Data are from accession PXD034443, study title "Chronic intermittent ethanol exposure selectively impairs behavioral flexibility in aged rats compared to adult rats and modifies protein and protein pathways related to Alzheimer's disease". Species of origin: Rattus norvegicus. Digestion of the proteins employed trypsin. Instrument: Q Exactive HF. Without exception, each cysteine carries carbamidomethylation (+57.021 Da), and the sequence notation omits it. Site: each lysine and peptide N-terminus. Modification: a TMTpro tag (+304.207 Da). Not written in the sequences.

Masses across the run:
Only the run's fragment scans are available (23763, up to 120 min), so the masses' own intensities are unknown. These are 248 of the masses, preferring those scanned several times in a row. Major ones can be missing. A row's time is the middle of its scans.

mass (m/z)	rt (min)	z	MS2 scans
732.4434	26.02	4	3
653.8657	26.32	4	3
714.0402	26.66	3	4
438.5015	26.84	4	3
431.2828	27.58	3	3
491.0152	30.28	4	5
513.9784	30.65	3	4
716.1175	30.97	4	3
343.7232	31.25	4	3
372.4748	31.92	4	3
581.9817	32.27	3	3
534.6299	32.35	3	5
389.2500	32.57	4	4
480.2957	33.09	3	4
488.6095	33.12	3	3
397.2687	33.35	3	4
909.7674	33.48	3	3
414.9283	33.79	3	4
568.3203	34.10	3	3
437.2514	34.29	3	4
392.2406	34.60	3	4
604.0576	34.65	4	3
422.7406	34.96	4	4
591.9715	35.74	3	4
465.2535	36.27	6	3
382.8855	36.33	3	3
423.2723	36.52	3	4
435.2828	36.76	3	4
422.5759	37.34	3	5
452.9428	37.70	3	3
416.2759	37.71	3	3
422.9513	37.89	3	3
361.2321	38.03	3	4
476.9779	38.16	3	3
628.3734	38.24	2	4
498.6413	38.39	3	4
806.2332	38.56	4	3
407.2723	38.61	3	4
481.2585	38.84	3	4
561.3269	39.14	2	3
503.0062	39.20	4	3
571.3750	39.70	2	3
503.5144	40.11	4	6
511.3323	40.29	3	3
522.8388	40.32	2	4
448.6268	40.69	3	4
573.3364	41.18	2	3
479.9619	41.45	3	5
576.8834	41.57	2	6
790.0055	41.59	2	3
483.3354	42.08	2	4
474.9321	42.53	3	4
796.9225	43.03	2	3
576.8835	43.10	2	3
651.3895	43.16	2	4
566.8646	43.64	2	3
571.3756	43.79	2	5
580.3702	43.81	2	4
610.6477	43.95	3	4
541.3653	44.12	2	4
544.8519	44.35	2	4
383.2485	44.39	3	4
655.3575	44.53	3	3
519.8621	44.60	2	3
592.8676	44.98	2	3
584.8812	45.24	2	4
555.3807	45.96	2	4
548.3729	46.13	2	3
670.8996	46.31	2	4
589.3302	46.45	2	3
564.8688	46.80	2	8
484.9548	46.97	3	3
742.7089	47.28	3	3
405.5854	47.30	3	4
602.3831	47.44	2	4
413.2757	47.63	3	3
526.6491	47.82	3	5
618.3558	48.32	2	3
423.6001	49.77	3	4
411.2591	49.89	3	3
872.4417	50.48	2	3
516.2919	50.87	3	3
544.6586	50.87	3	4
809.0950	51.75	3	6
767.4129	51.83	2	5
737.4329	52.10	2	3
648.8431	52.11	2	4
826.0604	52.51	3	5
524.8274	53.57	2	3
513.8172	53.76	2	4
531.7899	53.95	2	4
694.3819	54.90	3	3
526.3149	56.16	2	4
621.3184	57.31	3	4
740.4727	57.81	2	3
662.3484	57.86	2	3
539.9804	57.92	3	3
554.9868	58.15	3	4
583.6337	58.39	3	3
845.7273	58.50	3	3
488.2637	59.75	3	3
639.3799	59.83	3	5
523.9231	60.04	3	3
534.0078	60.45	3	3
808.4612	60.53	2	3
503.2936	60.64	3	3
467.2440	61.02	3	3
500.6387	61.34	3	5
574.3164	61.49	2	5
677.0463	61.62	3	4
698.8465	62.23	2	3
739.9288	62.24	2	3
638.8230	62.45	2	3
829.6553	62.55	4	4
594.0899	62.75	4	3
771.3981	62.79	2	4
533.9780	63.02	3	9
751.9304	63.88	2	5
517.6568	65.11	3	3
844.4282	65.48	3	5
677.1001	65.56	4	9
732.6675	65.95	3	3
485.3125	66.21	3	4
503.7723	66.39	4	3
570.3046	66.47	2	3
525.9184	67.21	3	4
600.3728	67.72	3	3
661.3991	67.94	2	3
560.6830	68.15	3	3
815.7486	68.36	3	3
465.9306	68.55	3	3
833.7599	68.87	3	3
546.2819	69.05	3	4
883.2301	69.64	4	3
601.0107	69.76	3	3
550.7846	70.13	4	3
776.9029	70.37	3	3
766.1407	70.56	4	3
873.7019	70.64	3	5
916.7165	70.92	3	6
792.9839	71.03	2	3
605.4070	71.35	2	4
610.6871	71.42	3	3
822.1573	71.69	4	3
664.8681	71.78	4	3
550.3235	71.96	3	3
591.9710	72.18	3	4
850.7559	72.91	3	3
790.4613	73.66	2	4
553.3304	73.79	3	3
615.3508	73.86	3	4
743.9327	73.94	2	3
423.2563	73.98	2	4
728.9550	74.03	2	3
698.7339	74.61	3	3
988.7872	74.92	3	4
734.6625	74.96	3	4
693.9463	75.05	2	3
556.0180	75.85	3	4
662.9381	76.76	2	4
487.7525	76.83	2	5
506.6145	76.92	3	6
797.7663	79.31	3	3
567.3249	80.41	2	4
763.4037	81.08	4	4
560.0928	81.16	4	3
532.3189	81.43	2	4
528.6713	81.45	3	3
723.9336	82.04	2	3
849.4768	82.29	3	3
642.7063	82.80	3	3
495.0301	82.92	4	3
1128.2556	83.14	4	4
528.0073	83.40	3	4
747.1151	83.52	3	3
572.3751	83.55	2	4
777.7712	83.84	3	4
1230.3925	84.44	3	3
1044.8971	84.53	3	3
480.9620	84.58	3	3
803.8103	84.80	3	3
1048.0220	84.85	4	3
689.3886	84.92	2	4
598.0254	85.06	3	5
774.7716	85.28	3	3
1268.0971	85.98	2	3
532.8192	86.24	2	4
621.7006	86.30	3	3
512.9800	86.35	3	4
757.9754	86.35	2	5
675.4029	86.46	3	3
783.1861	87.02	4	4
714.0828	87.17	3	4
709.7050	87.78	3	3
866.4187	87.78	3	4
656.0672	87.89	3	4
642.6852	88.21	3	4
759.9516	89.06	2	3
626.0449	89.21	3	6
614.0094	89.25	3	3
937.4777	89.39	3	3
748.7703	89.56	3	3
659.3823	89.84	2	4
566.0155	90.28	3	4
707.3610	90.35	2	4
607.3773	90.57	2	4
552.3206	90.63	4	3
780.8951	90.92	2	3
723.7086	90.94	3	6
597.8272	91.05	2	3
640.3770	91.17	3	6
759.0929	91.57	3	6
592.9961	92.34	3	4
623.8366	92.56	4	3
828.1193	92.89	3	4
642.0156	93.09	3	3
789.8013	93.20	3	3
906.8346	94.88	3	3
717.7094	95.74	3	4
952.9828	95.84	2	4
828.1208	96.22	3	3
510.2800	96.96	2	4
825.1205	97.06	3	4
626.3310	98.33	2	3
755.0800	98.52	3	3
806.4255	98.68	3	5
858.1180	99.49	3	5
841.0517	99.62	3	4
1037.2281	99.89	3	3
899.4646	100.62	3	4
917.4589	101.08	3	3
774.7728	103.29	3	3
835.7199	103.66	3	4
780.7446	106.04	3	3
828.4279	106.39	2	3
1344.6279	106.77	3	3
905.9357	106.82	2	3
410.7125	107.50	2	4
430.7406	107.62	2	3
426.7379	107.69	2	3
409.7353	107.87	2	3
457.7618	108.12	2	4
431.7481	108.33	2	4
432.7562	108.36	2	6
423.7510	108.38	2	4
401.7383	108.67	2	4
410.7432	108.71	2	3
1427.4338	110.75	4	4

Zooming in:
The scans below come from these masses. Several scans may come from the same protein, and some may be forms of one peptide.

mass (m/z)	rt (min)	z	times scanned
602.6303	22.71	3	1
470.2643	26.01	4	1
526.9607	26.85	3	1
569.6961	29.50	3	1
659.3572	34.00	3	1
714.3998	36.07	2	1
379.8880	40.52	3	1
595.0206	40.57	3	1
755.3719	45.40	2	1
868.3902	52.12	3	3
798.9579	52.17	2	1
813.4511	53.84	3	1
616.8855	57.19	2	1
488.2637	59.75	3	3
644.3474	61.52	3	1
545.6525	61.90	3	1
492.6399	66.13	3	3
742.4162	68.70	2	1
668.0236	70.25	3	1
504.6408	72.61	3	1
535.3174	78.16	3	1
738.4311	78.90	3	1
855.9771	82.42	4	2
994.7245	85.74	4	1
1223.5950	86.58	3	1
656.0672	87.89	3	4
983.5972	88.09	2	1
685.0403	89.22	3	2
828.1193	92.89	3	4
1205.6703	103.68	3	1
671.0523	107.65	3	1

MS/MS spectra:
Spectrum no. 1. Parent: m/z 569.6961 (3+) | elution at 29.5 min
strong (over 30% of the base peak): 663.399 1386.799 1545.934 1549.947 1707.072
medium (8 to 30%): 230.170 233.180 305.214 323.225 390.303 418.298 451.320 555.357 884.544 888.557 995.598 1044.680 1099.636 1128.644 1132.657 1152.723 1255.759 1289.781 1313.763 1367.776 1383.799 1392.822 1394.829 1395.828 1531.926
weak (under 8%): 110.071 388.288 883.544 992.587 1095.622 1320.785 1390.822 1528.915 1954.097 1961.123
What each peak is: 451.320 (y1), 663.399 (y3), 1152.723 (y5), 1289.781 (y6), 418.298 (b1), 555.357 (b2), 1044.680 (b4), 390.303 (a1), 1707.072 (parent), 110.071 (imm H), 305.214 (whole tag)
Peptide call: LHGKPDK
Confidence in the match: fairly high

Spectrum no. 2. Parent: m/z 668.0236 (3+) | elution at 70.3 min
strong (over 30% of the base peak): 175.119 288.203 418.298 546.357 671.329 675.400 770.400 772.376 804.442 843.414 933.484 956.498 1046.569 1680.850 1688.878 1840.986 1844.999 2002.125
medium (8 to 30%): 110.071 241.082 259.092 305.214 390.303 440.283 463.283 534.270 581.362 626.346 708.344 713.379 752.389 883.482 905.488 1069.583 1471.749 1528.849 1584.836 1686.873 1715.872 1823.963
What each peak is: 175.119 (y1), 288.203 (y2), 534.270 (y4), 671.329 (y5), 772.376 (y6), 843.414 (y7), 956.498 (y8), 1069.583 (y9), 418.298 (b1), 546.357 (b2), 675.400 (b3), 804.442 (b4), 933.484 (b5), 1046.569 (b6), 390.303 (a1), 905.488 (a5), 241.082 (internal EE-18), 259.092 (internal EE), 110.071 (imm H), 305.214 (whole tag)
Peptide call: LQEEELLATHMDIR
Confidence in the match: high

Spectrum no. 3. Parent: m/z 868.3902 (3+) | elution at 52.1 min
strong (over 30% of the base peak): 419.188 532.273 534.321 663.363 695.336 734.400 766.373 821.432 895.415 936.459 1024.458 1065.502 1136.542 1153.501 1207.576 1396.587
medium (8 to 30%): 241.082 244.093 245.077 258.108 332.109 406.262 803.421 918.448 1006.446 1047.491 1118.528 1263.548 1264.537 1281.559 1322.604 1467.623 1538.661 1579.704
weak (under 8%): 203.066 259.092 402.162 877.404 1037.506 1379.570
What each peak is: 419.188 (y3), 532.273 (y4), 695.336 (y5), 766.373 (y6), 895.415 (y7), 1024.458 (y8), 1153.501 (y9), 1281.559 (y10), 1396.587 (y11), 1467.623 (y12), 1538.661 (y13), 406.262 (b1), 534.321 (b2), 663.363 (b3), 734.400 (b4), 821.432 (b5), 936.459 (b6), 1065.502 (b7), 1136.542 (b8), 1207.576 (b9), 1322.604 (b10), 1579.704 (b12), 245.077 (y2-18), 402.162 (y3-17), 877.404 (y7-18), 1006.446 (y8-18), 1263.548 (y10-18), 1264.537 (y10-17), 1379.570 (y11-17), 803.421 (b5-18), 918.448 (b6-18), 1047.491 (b7-18), 1118.528 (b8-18), 1037.506 (a7), 203.066 (internal SD), 241.082 (internal EE-18), 244.093 (internal DQ), 258.108 (internal QE), 259.092 (internal EE), 332.109 (internal SDE)
Peptide call: TQEASDEAADQEEEAYLRED
Confidence in the match: high

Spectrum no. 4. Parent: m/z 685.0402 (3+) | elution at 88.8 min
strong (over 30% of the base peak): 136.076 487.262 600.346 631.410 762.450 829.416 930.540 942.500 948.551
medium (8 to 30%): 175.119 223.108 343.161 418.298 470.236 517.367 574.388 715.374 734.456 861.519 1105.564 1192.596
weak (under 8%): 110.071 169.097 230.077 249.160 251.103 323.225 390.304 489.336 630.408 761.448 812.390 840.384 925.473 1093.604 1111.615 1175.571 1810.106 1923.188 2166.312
What each peak is: 175.119 (y1), 487.262 (y4), 600.346 (y5), 715.374 (y6), 829.416 (y7), 942.500 (y8), 1105.564 (y9), 1192.596 (y10), 418.298 (b1), 517.367 (b2), 574.388 (b3), 631.410 (b4), 762.450 (b5), 861.519 (b6), 948.551 (b7), 1111.615 (b8), 470.236 (y4-17), 812.390 (y7-17), 925.473 (y8-17), 1175.571 (y10-17), 930.540 (b7-18), 1093.604 (b8-18), 390.304 (a1), 734.456 (a5), 223.108 (internal SY-28), 230.077 (internal ND), 251.103 (internal SY), 343.161 (internal LND), 136.076 (imm Y)
Peptide call: LVGGMVSYLNDLPSQR
Confidence in the match: high

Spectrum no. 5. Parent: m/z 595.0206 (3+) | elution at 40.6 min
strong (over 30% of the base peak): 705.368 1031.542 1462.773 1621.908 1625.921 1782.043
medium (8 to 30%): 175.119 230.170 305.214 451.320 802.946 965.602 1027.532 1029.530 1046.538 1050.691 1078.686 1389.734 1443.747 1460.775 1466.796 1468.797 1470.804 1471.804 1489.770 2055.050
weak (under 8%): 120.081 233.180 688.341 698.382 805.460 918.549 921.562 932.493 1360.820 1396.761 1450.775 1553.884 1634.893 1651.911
What each peak is: 175.119 (y1), 705.368 (y6), 932.493 (y8), 1046.538 (y9), 965.602 (b3), 1078.686 (b4), 1360.820 (b7), 688.341 (y6-17), 1050.691 (a4), 120.081 (imm F), 305.214 (whole tag)
Peptide call: KNNIPANFTR
Confidence in the match: high

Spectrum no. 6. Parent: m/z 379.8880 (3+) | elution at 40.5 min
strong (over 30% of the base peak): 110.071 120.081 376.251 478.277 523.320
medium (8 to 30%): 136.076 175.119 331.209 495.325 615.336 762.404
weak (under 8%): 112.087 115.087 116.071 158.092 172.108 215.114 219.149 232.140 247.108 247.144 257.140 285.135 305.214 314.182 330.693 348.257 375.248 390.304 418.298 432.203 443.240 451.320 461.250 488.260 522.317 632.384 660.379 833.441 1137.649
What each peak is: 175.119 (y1), 232.140 (y2), 331.209 (y3), 478.277 (y4), 615.336 (y5), 762.404 (y6), 376.251 (b1), 523.320 (b2), 660.379 (b3), 330.693 (b3^2), 158.092 (y1-17), 215.114 (y2-17), 314.182 (y3-17), 461.250 (y4-17), 348.257 (a1), 495.325 (a2), 632.384 (a3), 1137.649 (parent), 219.149 (internal FV-28), 247.144 (internal FV), 257.140 (internal FH-28), 285.135 (internal FH), 432.203 (internal FHF), 110.071 (imm H), 112.087 (imm R-17), 120.081 (imm F), 305.214 (whole tag)
Peptide call: AFHFVGR
Confidence in the match: high

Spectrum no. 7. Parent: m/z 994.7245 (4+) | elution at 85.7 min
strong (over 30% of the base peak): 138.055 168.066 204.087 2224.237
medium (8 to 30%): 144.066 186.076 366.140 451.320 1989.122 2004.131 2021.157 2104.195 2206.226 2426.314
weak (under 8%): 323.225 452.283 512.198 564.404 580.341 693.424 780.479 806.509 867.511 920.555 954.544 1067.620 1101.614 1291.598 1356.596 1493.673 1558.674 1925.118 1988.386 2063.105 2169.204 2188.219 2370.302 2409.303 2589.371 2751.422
What each peak is: 451.320 (y1), 564.404 (y2), 780.479 (y4), 867.511 (y5), 954.544 (y6), 1101.614 (y7), 452.283 (b1), 580.341 (b2), 693.424 (b3), 806.509 (b4), 920.555 (b5), 1067.620 (b6), 138.055 (HexNAc fragment), 144.066 (HexNAc fragment), 168.066 (HexNAc-2H2O), 186.076 (HexNAc-H2O), 204.087 (HexNAc), 366.140 (HexHexNAc), 2021.157 (Y0), 2224.237 (Y1), 2589.371 (Y3), 2751.422 (Y4)
Peptide call: FQLLNFSSSELK with an N-glycan of about 1955 Da, composition not settled
Confidence in the match: fairly high

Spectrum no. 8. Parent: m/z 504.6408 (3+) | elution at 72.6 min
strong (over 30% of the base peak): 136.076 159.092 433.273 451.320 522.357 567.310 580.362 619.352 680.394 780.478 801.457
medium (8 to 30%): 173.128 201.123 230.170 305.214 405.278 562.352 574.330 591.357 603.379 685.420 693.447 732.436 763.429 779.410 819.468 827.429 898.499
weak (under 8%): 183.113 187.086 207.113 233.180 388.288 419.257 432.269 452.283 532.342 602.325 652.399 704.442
What each peak is: 451.320 (y1), 580.362 (y2), 693.447 (y3), 780.478 (y4), 433.273 (b1), 619.352 (b2), 732.436 (b3), 819.468 (b4), 562.352 (y2-18), 602.325 (b2-17), 801.457 (b4-18), 405.278 (a1), 591.357 (a2), 704.442 (a3), 173.128 (internal LS-28), 183.113 (internal LS-18), 201.123 (internal LS), 159.092 (imm W), 305.214 (whole tag)
Peptide call: QWLSLEK
Confidence in the match: high

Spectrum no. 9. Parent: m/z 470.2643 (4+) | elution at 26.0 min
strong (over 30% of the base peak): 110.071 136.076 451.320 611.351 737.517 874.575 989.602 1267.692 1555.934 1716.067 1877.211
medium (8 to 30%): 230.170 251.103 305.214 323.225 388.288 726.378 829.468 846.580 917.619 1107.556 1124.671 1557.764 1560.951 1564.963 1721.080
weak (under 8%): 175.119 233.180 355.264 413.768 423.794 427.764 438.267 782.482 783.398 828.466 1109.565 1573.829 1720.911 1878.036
What each peak is: 451.320 (y1), 611.351 (y2), 726.378 (y3), 737.517 (b1), 874.575 (b2), 989.602 (b3), 1267.692 (b5), 846.580 (a2), 1878.036 (parent), 110.071 (imm H), 136.076 (imm Y), 305.214 (whole tag)
Peptide call: KHDYDCK
Confidence in the match: high

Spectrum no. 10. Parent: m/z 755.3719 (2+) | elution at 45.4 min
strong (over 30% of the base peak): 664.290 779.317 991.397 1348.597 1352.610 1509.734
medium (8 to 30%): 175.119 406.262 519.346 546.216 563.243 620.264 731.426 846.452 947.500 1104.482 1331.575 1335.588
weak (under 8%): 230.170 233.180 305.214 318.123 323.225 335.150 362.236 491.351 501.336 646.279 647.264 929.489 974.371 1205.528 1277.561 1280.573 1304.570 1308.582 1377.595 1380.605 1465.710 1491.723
What each peak is: 175.119 (y1), 335.150 (y2), 563.243 (y4), 664.290 (y5), 779.317 (y6), 991.397 (y8), 1104.482 (y9), 406.262 (b1), 519.346 (b2), 731.426 (b4), 846.452 (b5), 947.500 (b6), 318.123 (y2-17), 546.216 (y4-17), 646.279 (y5-18), 647.264 (y5-17), 974.371 (y8-17), 501.336 (b2-18), 929.489 (b6-18), 491.351 (a2), 1509.734 (parent), 305.214 (whole tag)
Peptide call: TIPDDTPMCR
Confidence in the match: high

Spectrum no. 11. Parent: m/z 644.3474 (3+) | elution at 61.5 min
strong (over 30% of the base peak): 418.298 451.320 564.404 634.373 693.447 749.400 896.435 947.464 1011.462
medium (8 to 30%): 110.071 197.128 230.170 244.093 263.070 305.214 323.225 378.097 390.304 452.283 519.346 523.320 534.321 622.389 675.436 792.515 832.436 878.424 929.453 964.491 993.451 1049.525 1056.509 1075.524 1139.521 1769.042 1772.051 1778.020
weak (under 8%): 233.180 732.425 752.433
What each peak is: 451.320 (y1), 564.404 (y2), 693.447 (y3), 792.515 (y4), 418.298 (b1), 519.346 (b2), 634.373 (b3), 749.400 (b4), 896.435 (b5), 1011.462 (b6), 1139.521 (b7), 675.436 (y3-18), 832.436 (b5-64), 878.424 (b5-18), 947.464 (b6-64), 993.451 (b6-18), 1075.524 (b7-64), 390.304 (a1), 244.093 (internal DQ), 263.070 (internal DM[Oxidation]), 378.097 (internal DDM[Oxidation]), 305.214 (whole tag)
Peptide call: ITDDM[Oxidation]DQVELK
Confidence in the match: high

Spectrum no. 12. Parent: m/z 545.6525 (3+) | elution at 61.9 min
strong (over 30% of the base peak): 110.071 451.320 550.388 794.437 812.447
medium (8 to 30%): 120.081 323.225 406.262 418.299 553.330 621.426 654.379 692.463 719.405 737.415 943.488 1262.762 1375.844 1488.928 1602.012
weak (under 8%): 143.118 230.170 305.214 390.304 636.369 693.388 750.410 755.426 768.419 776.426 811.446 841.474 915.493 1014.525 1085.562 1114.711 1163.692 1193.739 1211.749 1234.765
What each peak is: 451.320 (y1), 550.388 (y2), 621.426 (y3), 692.463 (y4), 406.262 (b1), 553.330 (b2), 654.379 (b3), 755.426 (b4), 812.447 (b5), 943.488 (b6), 1014.525 (b7), 1085.562 (b8), 636.369 (b3-18), 737.415 (b4-18), 794.437 (b5-18), 915.493 (a6), 120.081 (imm F), 305.214 (whole tag)
Peptide call: TFTTGMAAVK
Confidence in the match: high

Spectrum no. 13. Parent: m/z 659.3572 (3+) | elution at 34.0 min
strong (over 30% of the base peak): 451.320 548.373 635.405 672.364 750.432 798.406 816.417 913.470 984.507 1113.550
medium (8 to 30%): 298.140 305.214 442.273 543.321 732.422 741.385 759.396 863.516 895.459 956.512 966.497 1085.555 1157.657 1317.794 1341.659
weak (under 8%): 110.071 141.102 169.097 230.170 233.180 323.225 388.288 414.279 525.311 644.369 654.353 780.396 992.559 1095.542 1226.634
What each peak is: 451.320 (y1), 548.373 (y2), 635.405 (y3), 750.432 (y4), 863.516 (y5), 992.559 (y6), 442.273 (b1), 543.321 (b2), 672.364 (b3), 759.396 (b4), 816.417 (b5), 913.470 (b6), 984.507 (b7), 1113.550 (b8), 1226.634 (b9), 1341.659 (b10), 732.422 (y4-18), 525.311 (b2-18), 654.353 (b3-18), 741.385 (b4-18), 798.406 (b5-18), 895.459 (b6-18), 966.497 (b7-18), 1095.542 (b8-18), 414.279 (a1), 644.369 (a3), 956.512 (a7), 1085.555 (a8), 141.102 (internal PA-28), 169.097 (internal PA), 298.140 (internal PAE), 110.071 (imm H), 305.214 (whole tag)
Peptide call: HTESGPAELDSPK
Confidence in the match: high

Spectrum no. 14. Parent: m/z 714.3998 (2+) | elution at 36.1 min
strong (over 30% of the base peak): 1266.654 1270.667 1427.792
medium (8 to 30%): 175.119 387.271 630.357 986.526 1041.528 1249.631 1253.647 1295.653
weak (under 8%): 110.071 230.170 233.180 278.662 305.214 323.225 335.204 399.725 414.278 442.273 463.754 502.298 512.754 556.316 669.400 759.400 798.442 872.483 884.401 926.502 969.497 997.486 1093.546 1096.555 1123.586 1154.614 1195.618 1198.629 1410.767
What each peak is: 175.119 (y1), 387.271 (y3), 502.298 (y4), 630.357 (y5), 759.400 (y6), 872.483 (y7), 986.526 (y8), 442.273 (b1), 556.316 (b2), 669.400 (b3), 798.442 (b4), 399.725 (b4^2), 926.502 (b5), 463.754 (b5^2), 1041.528 (b6), 1154.614 (b7), 969.497 (y8-17), 512.754 (b6-17^2), 414.278 (a1), 1427.792 (parent), 110.071 (imm H), 305.214 (whole tag)
Peptide call: HNLEQDLVR
Confidence in the match: high

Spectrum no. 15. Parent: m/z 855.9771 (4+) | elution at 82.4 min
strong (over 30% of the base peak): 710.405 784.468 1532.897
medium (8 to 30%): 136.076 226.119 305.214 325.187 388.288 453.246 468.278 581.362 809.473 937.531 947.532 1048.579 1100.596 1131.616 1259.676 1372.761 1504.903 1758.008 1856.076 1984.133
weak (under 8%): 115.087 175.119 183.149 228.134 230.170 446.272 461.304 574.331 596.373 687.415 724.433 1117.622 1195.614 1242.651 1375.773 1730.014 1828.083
What each peak is: 175.119 (y1), 446.272 (y4), 574.331 (y5), 687.415 (y6), 784.468 (y7), 947.532 (y8), 1048.579 (y9), 1195.614 (y10), 468.278 (b1), 581.362 (b2), 710.405 (b3), 809.473 (b4), 937.531 (b5), 1100.596 (b6), 1532.897 (b7), 1758.008 (b9), 1131.616 (y10-64), 1259.676 (y11-64), 1372.761 (y12-64), 1504.903 (a7), 1730.014 (a9), 226.119 (internal PQ), 228.134 (internal VQ), 325.187 (internal PQV), 453.246 (internal PQVQ), 596.373 (internal YK), 724.433 (internal QYK), 136.076 (imm Y), 305.214 (whole tag)
Peptide call: YLEVQYKPQVQIQM[Oxidation]TYPLQGLTR
Confidence in the match: high

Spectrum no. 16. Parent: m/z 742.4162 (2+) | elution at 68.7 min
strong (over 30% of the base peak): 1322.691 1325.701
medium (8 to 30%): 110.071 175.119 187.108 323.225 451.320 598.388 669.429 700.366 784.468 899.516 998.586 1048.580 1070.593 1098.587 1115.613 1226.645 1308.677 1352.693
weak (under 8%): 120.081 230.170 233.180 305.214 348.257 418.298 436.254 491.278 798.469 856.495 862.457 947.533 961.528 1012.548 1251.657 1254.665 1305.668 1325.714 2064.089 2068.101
Against scan 15, this peptide measures about 1937.06 Da lighter. Shared peaks include scan 15's y1, y7, y8 and y9.
What each peak is: 175.119 (y1), 784.468 (y7), 947.533 (y8), 1048.580 (y9), 436.254 (b1), 700.366 (b3), 305.214 (whole tag)
Peptide call: MTYPLQGLTR
Confidence in the match: medium

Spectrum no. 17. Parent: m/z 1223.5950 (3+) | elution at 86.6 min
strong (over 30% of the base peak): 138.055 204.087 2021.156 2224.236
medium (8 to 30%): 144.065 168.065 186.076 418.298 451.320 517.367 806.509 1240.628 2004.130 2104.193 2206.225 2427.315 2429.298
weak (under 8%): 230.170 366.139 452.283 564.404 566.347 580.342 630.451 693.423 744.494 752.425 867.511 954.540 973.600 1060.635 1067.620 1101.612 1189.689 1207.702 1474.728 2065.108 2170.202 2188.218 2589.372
What each peak is: 451.320 (y1), 564.404 (y2), 867.511 (y5), 954.540 (y6), 1101.612 (y7), 452.283 (b1), 580.342 (b2), 693.423 (b3), 806.509 (b4), 1067.620 (b6), 138.055 (HexNAc fragment), 144.065 (HexNAc fragment), 168.065 (HexNAc-2H2O), 186.076 (HexNAc-H2O), 204.087 (HexNAc), 366.139 (HexHexNAc), 2021.156 (Y0), 2224.236 (Y1), 2427.315 (Y2), 2589.372 (Y3)
Peptide call: FQLLN[Glycan:HexNAc5Hex3Fuc1]FSSSELK
Confidence in the match: fairly high

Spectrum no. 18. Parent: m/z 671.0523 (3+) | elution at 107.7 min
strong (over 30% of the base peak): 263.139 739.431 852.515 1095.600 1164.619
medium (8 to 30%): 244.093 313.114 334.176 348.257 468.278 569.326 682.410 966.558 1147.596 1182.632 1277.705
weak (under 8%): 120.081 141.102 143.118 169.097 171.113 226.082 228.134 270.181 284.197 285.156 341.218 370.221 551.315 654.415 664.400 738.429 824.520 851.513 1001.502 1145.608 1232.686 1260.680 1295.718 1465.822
What each peak is: 263.139 (y2), 334.176 (y3), 468.278 (b1), 569.326 (b2), 682.410 (b3), 739.431 (b4), 852.515 (b5), 966.558 (b6), 1095.600 (b7), 1182.632 (b8), 1295.718 (b9), 1465.822 (b11), 551.315 (b2-18), 664.400 (b3-18), 1164.619 (b8-18), 1277.705 (b9-18), 654.415 (a3), 824.520 (a5), 141.102 (internal AP-28), 143.118 (internal IG-28), 169.097 (internal AP), 171.113 (internal IG), 226.082 (internal NE-18), 228.134 (internal LN), 244.093 (internal NE), 270.181 (internal GIV), 284.197 (internal IGL), 285.156 (internal GLN), 341.218 (internal GIVA), 120.081 (imm F)
Peptide call: YTIGLNESLLGIVAPF
Confidence in the match: high

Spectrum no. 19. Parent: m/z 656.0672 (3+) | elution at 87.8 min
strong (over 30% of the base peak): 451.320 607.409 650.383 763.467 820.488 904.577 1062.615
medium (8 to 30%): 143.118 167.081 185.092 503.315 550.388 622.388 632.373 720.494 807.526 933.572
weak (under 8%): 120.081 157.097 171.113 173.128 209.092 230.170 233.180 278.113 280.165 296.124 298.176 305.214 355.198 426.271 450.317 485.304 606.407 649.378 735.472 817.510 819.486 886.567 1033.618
What each peak is: 451.320 (y1), 550.388 (y2), 607.409 (y3), 720.494 (y4), 807.526 (y5), 904.577 (y6), 1033.618 (y7), 503.315 (b2), 650.383 (b3), 763.467 (b4), 820.488 (b5), 933.572 (b6), 1062.615 (b7), 886.567 (y6-18), 485.304 (b2-18), 632.373 (b3-18), 622.388 (a3), 735.472 (a4), 143.118 (internal IG-28), 157.097 (internal GV), 167.081 (internal PS-18), 171.113 (internal IG), 185.092 (internal PS), 280.165 (internal PSL-18), 298.176 (internal PSL), 355.198 (internal PSLG), 120.081 (imm F), 305.214 (whole tag)
Peptide call: PTFIGIEPSLGVK
Confidence in the match: high

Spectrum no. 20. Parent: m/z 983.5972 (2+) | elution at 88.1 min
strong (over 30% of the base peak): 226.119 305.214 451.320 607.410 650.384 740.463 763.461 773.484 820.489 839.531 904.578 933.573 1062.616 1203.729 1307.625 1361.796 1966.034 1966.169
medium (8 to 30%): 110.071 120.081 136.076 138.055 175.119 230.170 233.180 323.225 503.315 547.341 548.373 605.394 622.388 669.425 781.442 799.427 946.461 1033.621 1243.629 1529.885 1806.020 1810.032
The same neutral mass as scan 19, in a different charge state and at about the same time. The peaks in common include that scan's b4, b5, b6, b7, y1, y3, y6 and y7.
What each peak is: 451.320 (y1), 607.410 (y3), 904.578 (y6), 1033.621 (y7), 1203.729 (y9), 503.315 (b2), 650.384 (b3), 763.461 (b4), 820.489 (b5), 933.573 (b6), 1062.616 (b7), 622.388 (a3), 120.081 (imm F), 305.214 (whole tag)
Peptide call: PTFIGIEPSLGVK
Confidence in the match: high

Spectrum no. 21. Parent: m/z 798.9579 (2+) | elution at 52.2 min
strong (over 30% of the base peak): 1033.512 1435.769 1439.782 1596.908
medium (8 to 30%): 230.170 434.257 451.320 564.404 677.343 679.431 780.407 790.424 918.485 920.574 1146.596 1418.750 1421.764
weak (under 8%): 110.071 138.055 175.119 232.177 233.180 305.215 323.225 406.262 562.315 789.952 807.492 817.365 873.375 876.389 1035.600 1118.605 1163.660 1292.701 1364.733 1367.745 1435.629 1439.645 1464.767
What each peak is: 451.320 (y1), 564.404 (y2), 679.431 (y3), 807.492 (y4), 920.574 (y5), 1035.600 (y6), 1163.660 (y7), 434.257 (b1), 562.315 (b2), 677.343 (b3), 790.424 (b4), 918.485 (b5), 1033.512 (b6), 1146.596 (b7), 406.262 (a1), 1118.605 (a7), 789.952 (parent-18^2), 1596.908 (parent), 305.215 (whole tag)
Peptide call: EQN[Deamidated]LQDIK
Confidence in the match: high

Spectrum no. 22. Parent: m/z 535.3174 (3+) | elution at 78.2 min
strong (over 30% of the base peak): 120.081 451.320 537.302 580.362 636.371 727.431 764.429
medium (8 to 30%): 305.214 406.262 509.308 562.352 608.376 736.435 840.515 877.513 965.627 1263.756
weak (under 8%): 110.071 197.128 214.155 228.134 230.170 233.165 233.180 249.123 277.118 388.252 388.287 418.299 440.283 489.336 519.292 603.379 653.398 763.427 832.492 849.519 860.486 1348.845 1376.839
What each peak is: 451.320 (y1), 580.362 (y2), 727.431 (y3), 840.515 (y4), 406.262 (b1), 537.302 (b2), 636.371 (b3), 764.429 (b4), 877.513 (b5), 562.352 (y2-18), 519.292 (b2-18), 860.486 (b5-17), 509.308 (a2), 608.376 (a3), 736.435 (a4), 849.519 (a5), 228.134 (internal VQ), 249.123 (internal FE-28), 277.118 (internal FE), 120.081 (imm F), 305.214 (whole tag)
Peptide call: TMVQLFEK
Confidence in the match: high

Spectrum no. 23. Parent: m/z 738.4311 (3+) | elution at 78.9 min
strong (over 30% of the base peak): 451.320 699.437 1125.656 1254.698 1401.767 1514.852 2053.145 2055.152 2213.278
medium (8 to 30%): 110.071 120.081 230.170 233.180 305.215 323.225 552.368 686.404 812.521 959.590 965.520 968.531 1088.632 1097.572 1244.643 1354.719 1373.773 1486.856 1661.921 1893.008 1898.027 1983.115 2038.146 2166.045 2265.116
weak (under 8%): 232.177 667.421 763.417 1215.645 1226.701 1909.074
What each peak is: 451.320 (y1), 552.368 (y2), 699.437 (y3), 812.521 (y4), 959.590 (y5), 1088.632 (y6), 1125.656 (b4), 1254.698 (b5), 1401.767 (b6), 1514.852 (b7), 1661.921 (b8), 1226.701 (a5), 1373.773 (a6), 1486.856 (a7), 2213.278 (parent), 120.081 (imm F), 305.215 (whole tag)
Peptide call: SKWDEFIFTK
Confidence in the match: high

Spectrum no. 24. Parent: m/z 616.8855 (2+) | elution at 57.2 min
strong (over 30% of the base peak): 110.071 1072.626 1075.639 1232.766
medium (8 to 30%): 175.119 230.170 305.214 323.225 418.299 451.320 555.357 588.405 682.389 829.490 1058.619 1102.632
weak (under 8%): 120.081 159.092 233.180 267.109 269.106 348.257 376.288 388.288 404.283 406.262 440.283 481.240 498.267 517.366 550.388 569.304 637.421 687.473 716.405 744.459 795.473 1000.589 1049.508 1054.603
What each peak is: 175.119 (y1), 716.405 (y7), 829.490 (y8), 404.283 (b1), 517.366 (b2), 588.405 (b3), 687.473 (b4), 376.288 (a1), 1232.766 (parent), 305.214 (whole tag)
Peptide call: VLAVNSIGR
Confidence in the match: fairly high

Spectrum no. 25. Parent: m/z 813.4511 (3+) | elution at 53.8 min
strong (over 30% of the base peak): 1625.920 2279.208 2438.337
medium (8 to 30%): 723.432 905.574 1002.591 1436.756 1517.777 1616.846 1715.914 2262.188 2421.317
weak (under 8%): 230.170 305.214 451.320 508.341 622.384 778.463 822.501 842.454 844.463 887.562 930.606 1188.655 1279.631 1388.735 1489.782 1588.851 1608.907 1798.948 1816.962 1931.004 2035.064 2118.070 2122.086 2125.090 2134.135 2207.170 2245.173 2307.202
What each peak is: 451.320 (y1), 508.341 (y2), 622.384 (y3), 723.432 (y4), 822.501 (y5), 1436.756 (y11), 2035.064 (y16), 887.562 (b5), 1002.591 (b6), 1188.655 (b8), 1388.735 (b10), 1517.777 (b11), 1616.846 (b12), 1715.914 (b13), 1816.962 (b14), 1931.004 (b15), 1798.948 (b14-18), 1489.782 (a11), 1588.851 (a12), 2438.337 (parent), 305.214 (whole tag)
Peptide call: VEVVRDGEAEEVVTNGK
Confidence in the match: high

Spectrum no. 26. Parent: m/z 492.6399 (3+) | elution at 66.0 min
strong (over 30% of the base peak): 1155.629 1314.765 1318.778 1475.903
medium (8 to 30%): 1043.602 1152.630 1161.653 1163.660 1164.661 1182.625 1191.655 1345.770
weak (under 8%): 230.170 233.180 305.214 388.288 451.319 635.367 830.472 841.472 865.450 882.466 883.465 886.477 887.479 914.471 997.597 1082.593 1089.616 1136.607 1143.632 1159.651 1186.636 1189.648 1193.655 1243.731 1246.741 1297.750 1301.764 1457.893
What each peak is: nothing assigned
Peptide call: unidentified

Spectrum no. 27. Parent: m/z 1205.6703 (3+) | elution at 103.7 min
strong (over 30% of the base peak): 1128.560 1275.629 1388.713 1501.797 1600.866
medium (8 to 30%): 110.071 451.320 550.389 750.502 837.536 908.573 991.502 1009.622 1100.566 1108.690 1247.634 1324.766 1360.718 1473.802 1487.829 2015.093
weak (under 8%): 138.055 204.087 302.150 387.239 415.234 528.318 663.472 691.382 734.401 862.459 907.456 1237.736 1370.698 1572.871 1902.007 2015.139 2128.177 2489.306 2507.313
What each peak is: 451.320 (y1), 550.389 (y2), 663.472 (y3), 750.502 (y4), 837.536 (y5), 908.573 (y6), 1009.622 (y7), 1108.690 (y8), 1237.736 (y9), 1324.766 (y10), 1487.829 (y11), 2015.139 (y16), 734.401 (b4), 862.459 (b5), 991.502 (b6), 1128.560 (b7), 1275.629 (b8), 1388.713 (b9), 1501.797 (b10), 1600.866 (b11), 1902.007 (b14), 2015.093 (b15), 2128.177 (b16), 2507.313 (b19), 1370.698 (b9-18), 2489.306 (b19-18), 1100.566 (a7), 1247.634 (a8), 1360.718 (a9), 1473.802 (a10), 1572.871 (a11), 302.150 (internal PFG), 415.234 (internal PFGL), 528.318 (internal PFGLL), 691.382 (internal PFGLLY), 110.071 (imm H)
Peptide call: VNSEQEHFLIVPFGLLYSEVTASSLVK
Confidence in the match: high

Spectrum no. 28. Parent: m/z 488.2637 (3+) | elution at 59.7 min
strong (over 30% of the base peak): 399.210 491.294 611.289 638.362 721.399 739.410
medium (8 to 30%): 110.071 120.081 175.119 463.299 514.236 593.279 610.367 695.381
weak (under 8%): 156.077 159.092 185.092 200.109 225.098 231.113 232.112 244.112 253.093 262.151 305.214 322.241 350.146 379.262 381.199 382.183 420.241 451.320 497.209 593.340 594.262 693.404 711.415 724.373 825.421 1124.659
What each peak is: 175.119 (y1), 262.151 (y2), 399.210 (y3), 200.109 (y3^2), 514.236 (y4), 611.289 (y5), 724.373 (y6), 825.421 (y7), 491.294 (b1), 638.362 (b2), 739.410 (b3), 381.199 (y3-18), 382.183 (y3-17), 497.209 (y4-17), 593.279 (y5-18), 594.262 (y5-17), 721.399 (b3-18), 463.299 (a1), 610.367 (a2), 711.415 (a3), 225.098 (internal HS), 253.093 (internal DH), 350.146 (internal PDH), 110.071 (imm H), 120.081 (imm F), 159.092 (imm W), 305.214 (whole tag)
Peptide call: WFTIPDHSR
Confidence in the match: high

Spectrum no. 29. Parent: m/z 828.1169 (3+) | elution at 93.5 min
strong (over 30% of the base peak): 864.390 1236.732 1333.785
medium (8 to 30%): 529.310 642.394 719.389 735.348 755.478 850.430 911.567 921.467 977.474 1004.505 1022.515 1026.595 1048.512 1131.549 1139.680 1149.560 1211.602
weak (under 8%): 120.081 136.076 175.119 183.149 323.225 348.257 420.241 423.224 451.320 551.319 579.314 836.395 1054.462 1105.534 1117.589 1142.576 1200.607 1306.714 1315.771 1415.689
What each peak is: 175.119 (y1), 529.310 (y5), 642.394 (y6), 755.478 (y7), 911.567 (y9), 1026.595 (y10), 1139.680 (y11), 1236.732 (y12), 1333.785 (y13), 420.241 (b1), 735.348 (b4), 864.390 (b5), 977.474 (b6), 1048.512 (b7), 1149.560 (b8), 1315.771 (y13-18), 1131.549 (b8-18), 836.395 (a5), 423.224 (internal PPLD), 579.314 (internal PPLDGV)
Peptide call: DGEEELATPPLDGVILPGVTR
Confidence in the match: high

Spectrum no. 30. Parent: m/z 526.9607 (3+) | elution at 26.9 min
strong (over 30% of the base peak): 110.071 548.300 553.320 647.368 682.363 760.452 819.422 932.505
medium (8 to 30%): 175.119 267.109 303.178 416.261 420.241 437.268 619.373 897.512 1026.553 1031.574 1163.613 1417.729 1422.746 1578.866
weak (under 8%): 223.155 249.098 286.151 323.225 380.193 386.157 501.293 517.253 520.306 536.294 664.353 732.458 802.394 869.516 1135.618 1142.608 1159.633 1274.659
What each peak is: 175.119 (y1), 303.178 (y2), 416.261 (y3), 553.320 (y4), 682.363 (y5), 819.422 (y6), 932.505 (y7), 1031.574 (y8), 1159.633 (y9), 420.241 (b1), 548.300 (b2), 647.368 (b3), 760.452 (b4), 897.512 (b5), 1026.553 (b6), 1163.613 (b7), 286.151 (y2-17), 536.294 (y4-17), 664.353 (y5-18), 802.394 (y6-17), 1142.608 (y9-17), 520.306 (a2), 619.373 (a3), 732.458 (a4), 869.516 (a5), 1135.618 (a7), 1578.866 (parent), 249.098 (internal HE-18), 267.109 (internal HE), 380.193 (internal LHE), 517.253 (internal LHEH), 110.071 (imm H)
Peptide call: DQVLHEHIQR
Confidence in the match: high

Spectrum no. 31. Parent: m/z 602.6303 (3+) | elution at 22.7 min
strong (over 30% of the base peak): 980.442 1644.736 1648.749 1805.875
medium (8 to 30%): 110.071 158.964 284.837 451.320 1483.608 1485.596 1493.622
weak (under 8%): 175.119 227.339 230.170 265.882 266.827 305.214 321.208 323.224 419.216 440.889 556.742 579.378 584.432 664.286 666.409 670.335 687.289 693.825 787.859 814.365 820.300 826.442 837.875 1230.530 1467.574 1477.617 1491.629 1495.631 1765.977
What each peak is: 451.320 (y1), 579.378 (y3), 666.409 (y4), 826.442 (y5), 1230.530 (y8), 693.825 (y9^2), 980.442 (b5), 1805.875 (parent), 305.214 (whole tag)
Peptide call: DRCEDCSGAK
Confidence in the match: fairly high

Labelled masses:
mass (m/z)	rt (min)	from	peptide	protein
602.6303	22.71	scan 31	DRCEDCSGAK	Dnaja4
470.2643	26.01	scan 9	KHDYDCK	Ccdc50
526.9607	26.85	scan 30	DQVLHEHIQR	Gapvd1
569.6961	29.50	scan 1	LHGKPDK	Gapvd1
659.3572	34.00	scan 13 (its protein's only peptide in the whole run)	HTESGPAELDSPK	Ppm1b (rests on one peptide)
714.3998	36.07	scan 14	HNLEQDLVR	Taok1
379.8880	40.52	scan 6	AFHFVGR	Acox1
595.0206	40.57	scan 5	KNNIPANFTR	Fyttd1
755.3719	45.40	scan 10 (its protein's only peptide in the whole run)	TIPDDTPMCR	Rictor (rests on one peptide)
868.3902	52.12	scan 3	TQEASDEAADQEEEAYLRED	Diablo
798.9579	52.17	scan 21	EQN[Deamidated]LQDIK	Add1
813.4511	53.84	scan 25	VEVVRDGEAEEVVTNGK	Padi2
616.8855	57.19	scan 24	VLAVNSIGR	Ptprf
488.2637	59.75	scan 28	WFTIPDHSR	Eci1
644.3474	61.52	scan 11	ITDDM[Oxidation]DQVELK	Dnaja4
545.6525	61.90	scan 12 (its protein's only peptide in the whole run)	TFTTGMAAVK	Myo18a (rests on one peptide)
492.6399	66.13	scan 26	no label	-
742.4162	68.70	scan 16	MTYPLQGLTR (uncertain)	Cadm1, if the peptide is right
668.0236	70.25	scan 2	LQEEELLATHMDIR	Ccdc50
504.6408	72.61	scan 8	QWLSLEK	Dnaja4
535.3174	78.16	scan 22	TMVQLFEK	Srpra
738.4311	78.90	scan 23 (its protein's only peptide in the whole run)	SKWDEFIFTK	Tspan14 (rests on one peptide)
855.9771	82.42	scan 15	YLEVQYKPQVQIQM[Oxidation]TYPLQGLTR	Cadm1
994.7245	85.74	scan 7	FQLLNFSSSELK, glycosylated (about 1955 Da of glycan, composition uncertain)	Cadm1
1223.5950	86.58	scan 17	FQLLN[Glycan:HexNAc5Hex3Fuc1]FSSSELK	Cadm1
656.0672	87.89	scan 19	PTFIGIEPSLGVK	Bcat1
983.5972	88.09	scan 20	PTFIGIEPSLGVK	Bcat1
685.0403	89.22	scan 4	LVGGMVSYLNDLPSQR	Acox1
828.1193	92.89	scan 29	DGEEELATPPLDGVILPGVTR	Bcat1
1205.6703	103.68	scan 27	VNSEQEHFLIVPFGLLYSEVTASSLVK	Add1
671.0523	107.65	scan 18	YTIGLNESLLGIVAPF	Eci1

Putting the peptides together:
- Scans 1 and 30: 2 peptides of GTPase activating protein and VPS9 domains 1 (Gapvd1, A0A8I5Y674). These scans cover residues 582-588 and 1320-1329 of its 1457 residues.
- Scans 2 and 9: 2 peptides of Coiled-coil domain-containing protein 50 (Ccdc50, Q810U0). These scans cover residues 182-195 and 232-238 of its 305 residues.
- Scans 4 and 6: 2 peptides of Peroxisomal acyl-coenzyme A oxidase 1 (Acox1, P07872). These scans cover residues 340-346 and 447-462 of its 661 residues.
- Scans 7, 15 and 17: 2 peptides of Cell adhesion molecule 1 (Cadm1, Q6AYP5). These scans cover residues 100-111 and 239-261 of its 476 residues. Scan 16 may belong here too.
- Scans 8, 11 and 31: 3 peptides of DnaJ (Hsp40) homolog, subfamily A, member 4 (Dnaja4, Q4QR73). These scans cover residues 350-359, 491-497 and 513-523 of its 555 residues.
- Scans 18 and 28: 2 peptides of Enoyl-CoA delta isomerase 1, mitochondrial (Eci1, P23965). These scans cover residues 159-174 and 230-238 of its 289 residues.
- Scans 19, 20 and 29: 2 peptides of Branched-chain-amino-acid aminotransferase, cytosolic (Bcat1, P54690). These scans cover residues 189-201 and 296-316 of its 411 residues.
- Scans 21 and 27: 2 peptides of Alpha-adducin (Add1, Q63028). These scans cover residues 173-199 and 508-515 of its 735 residues.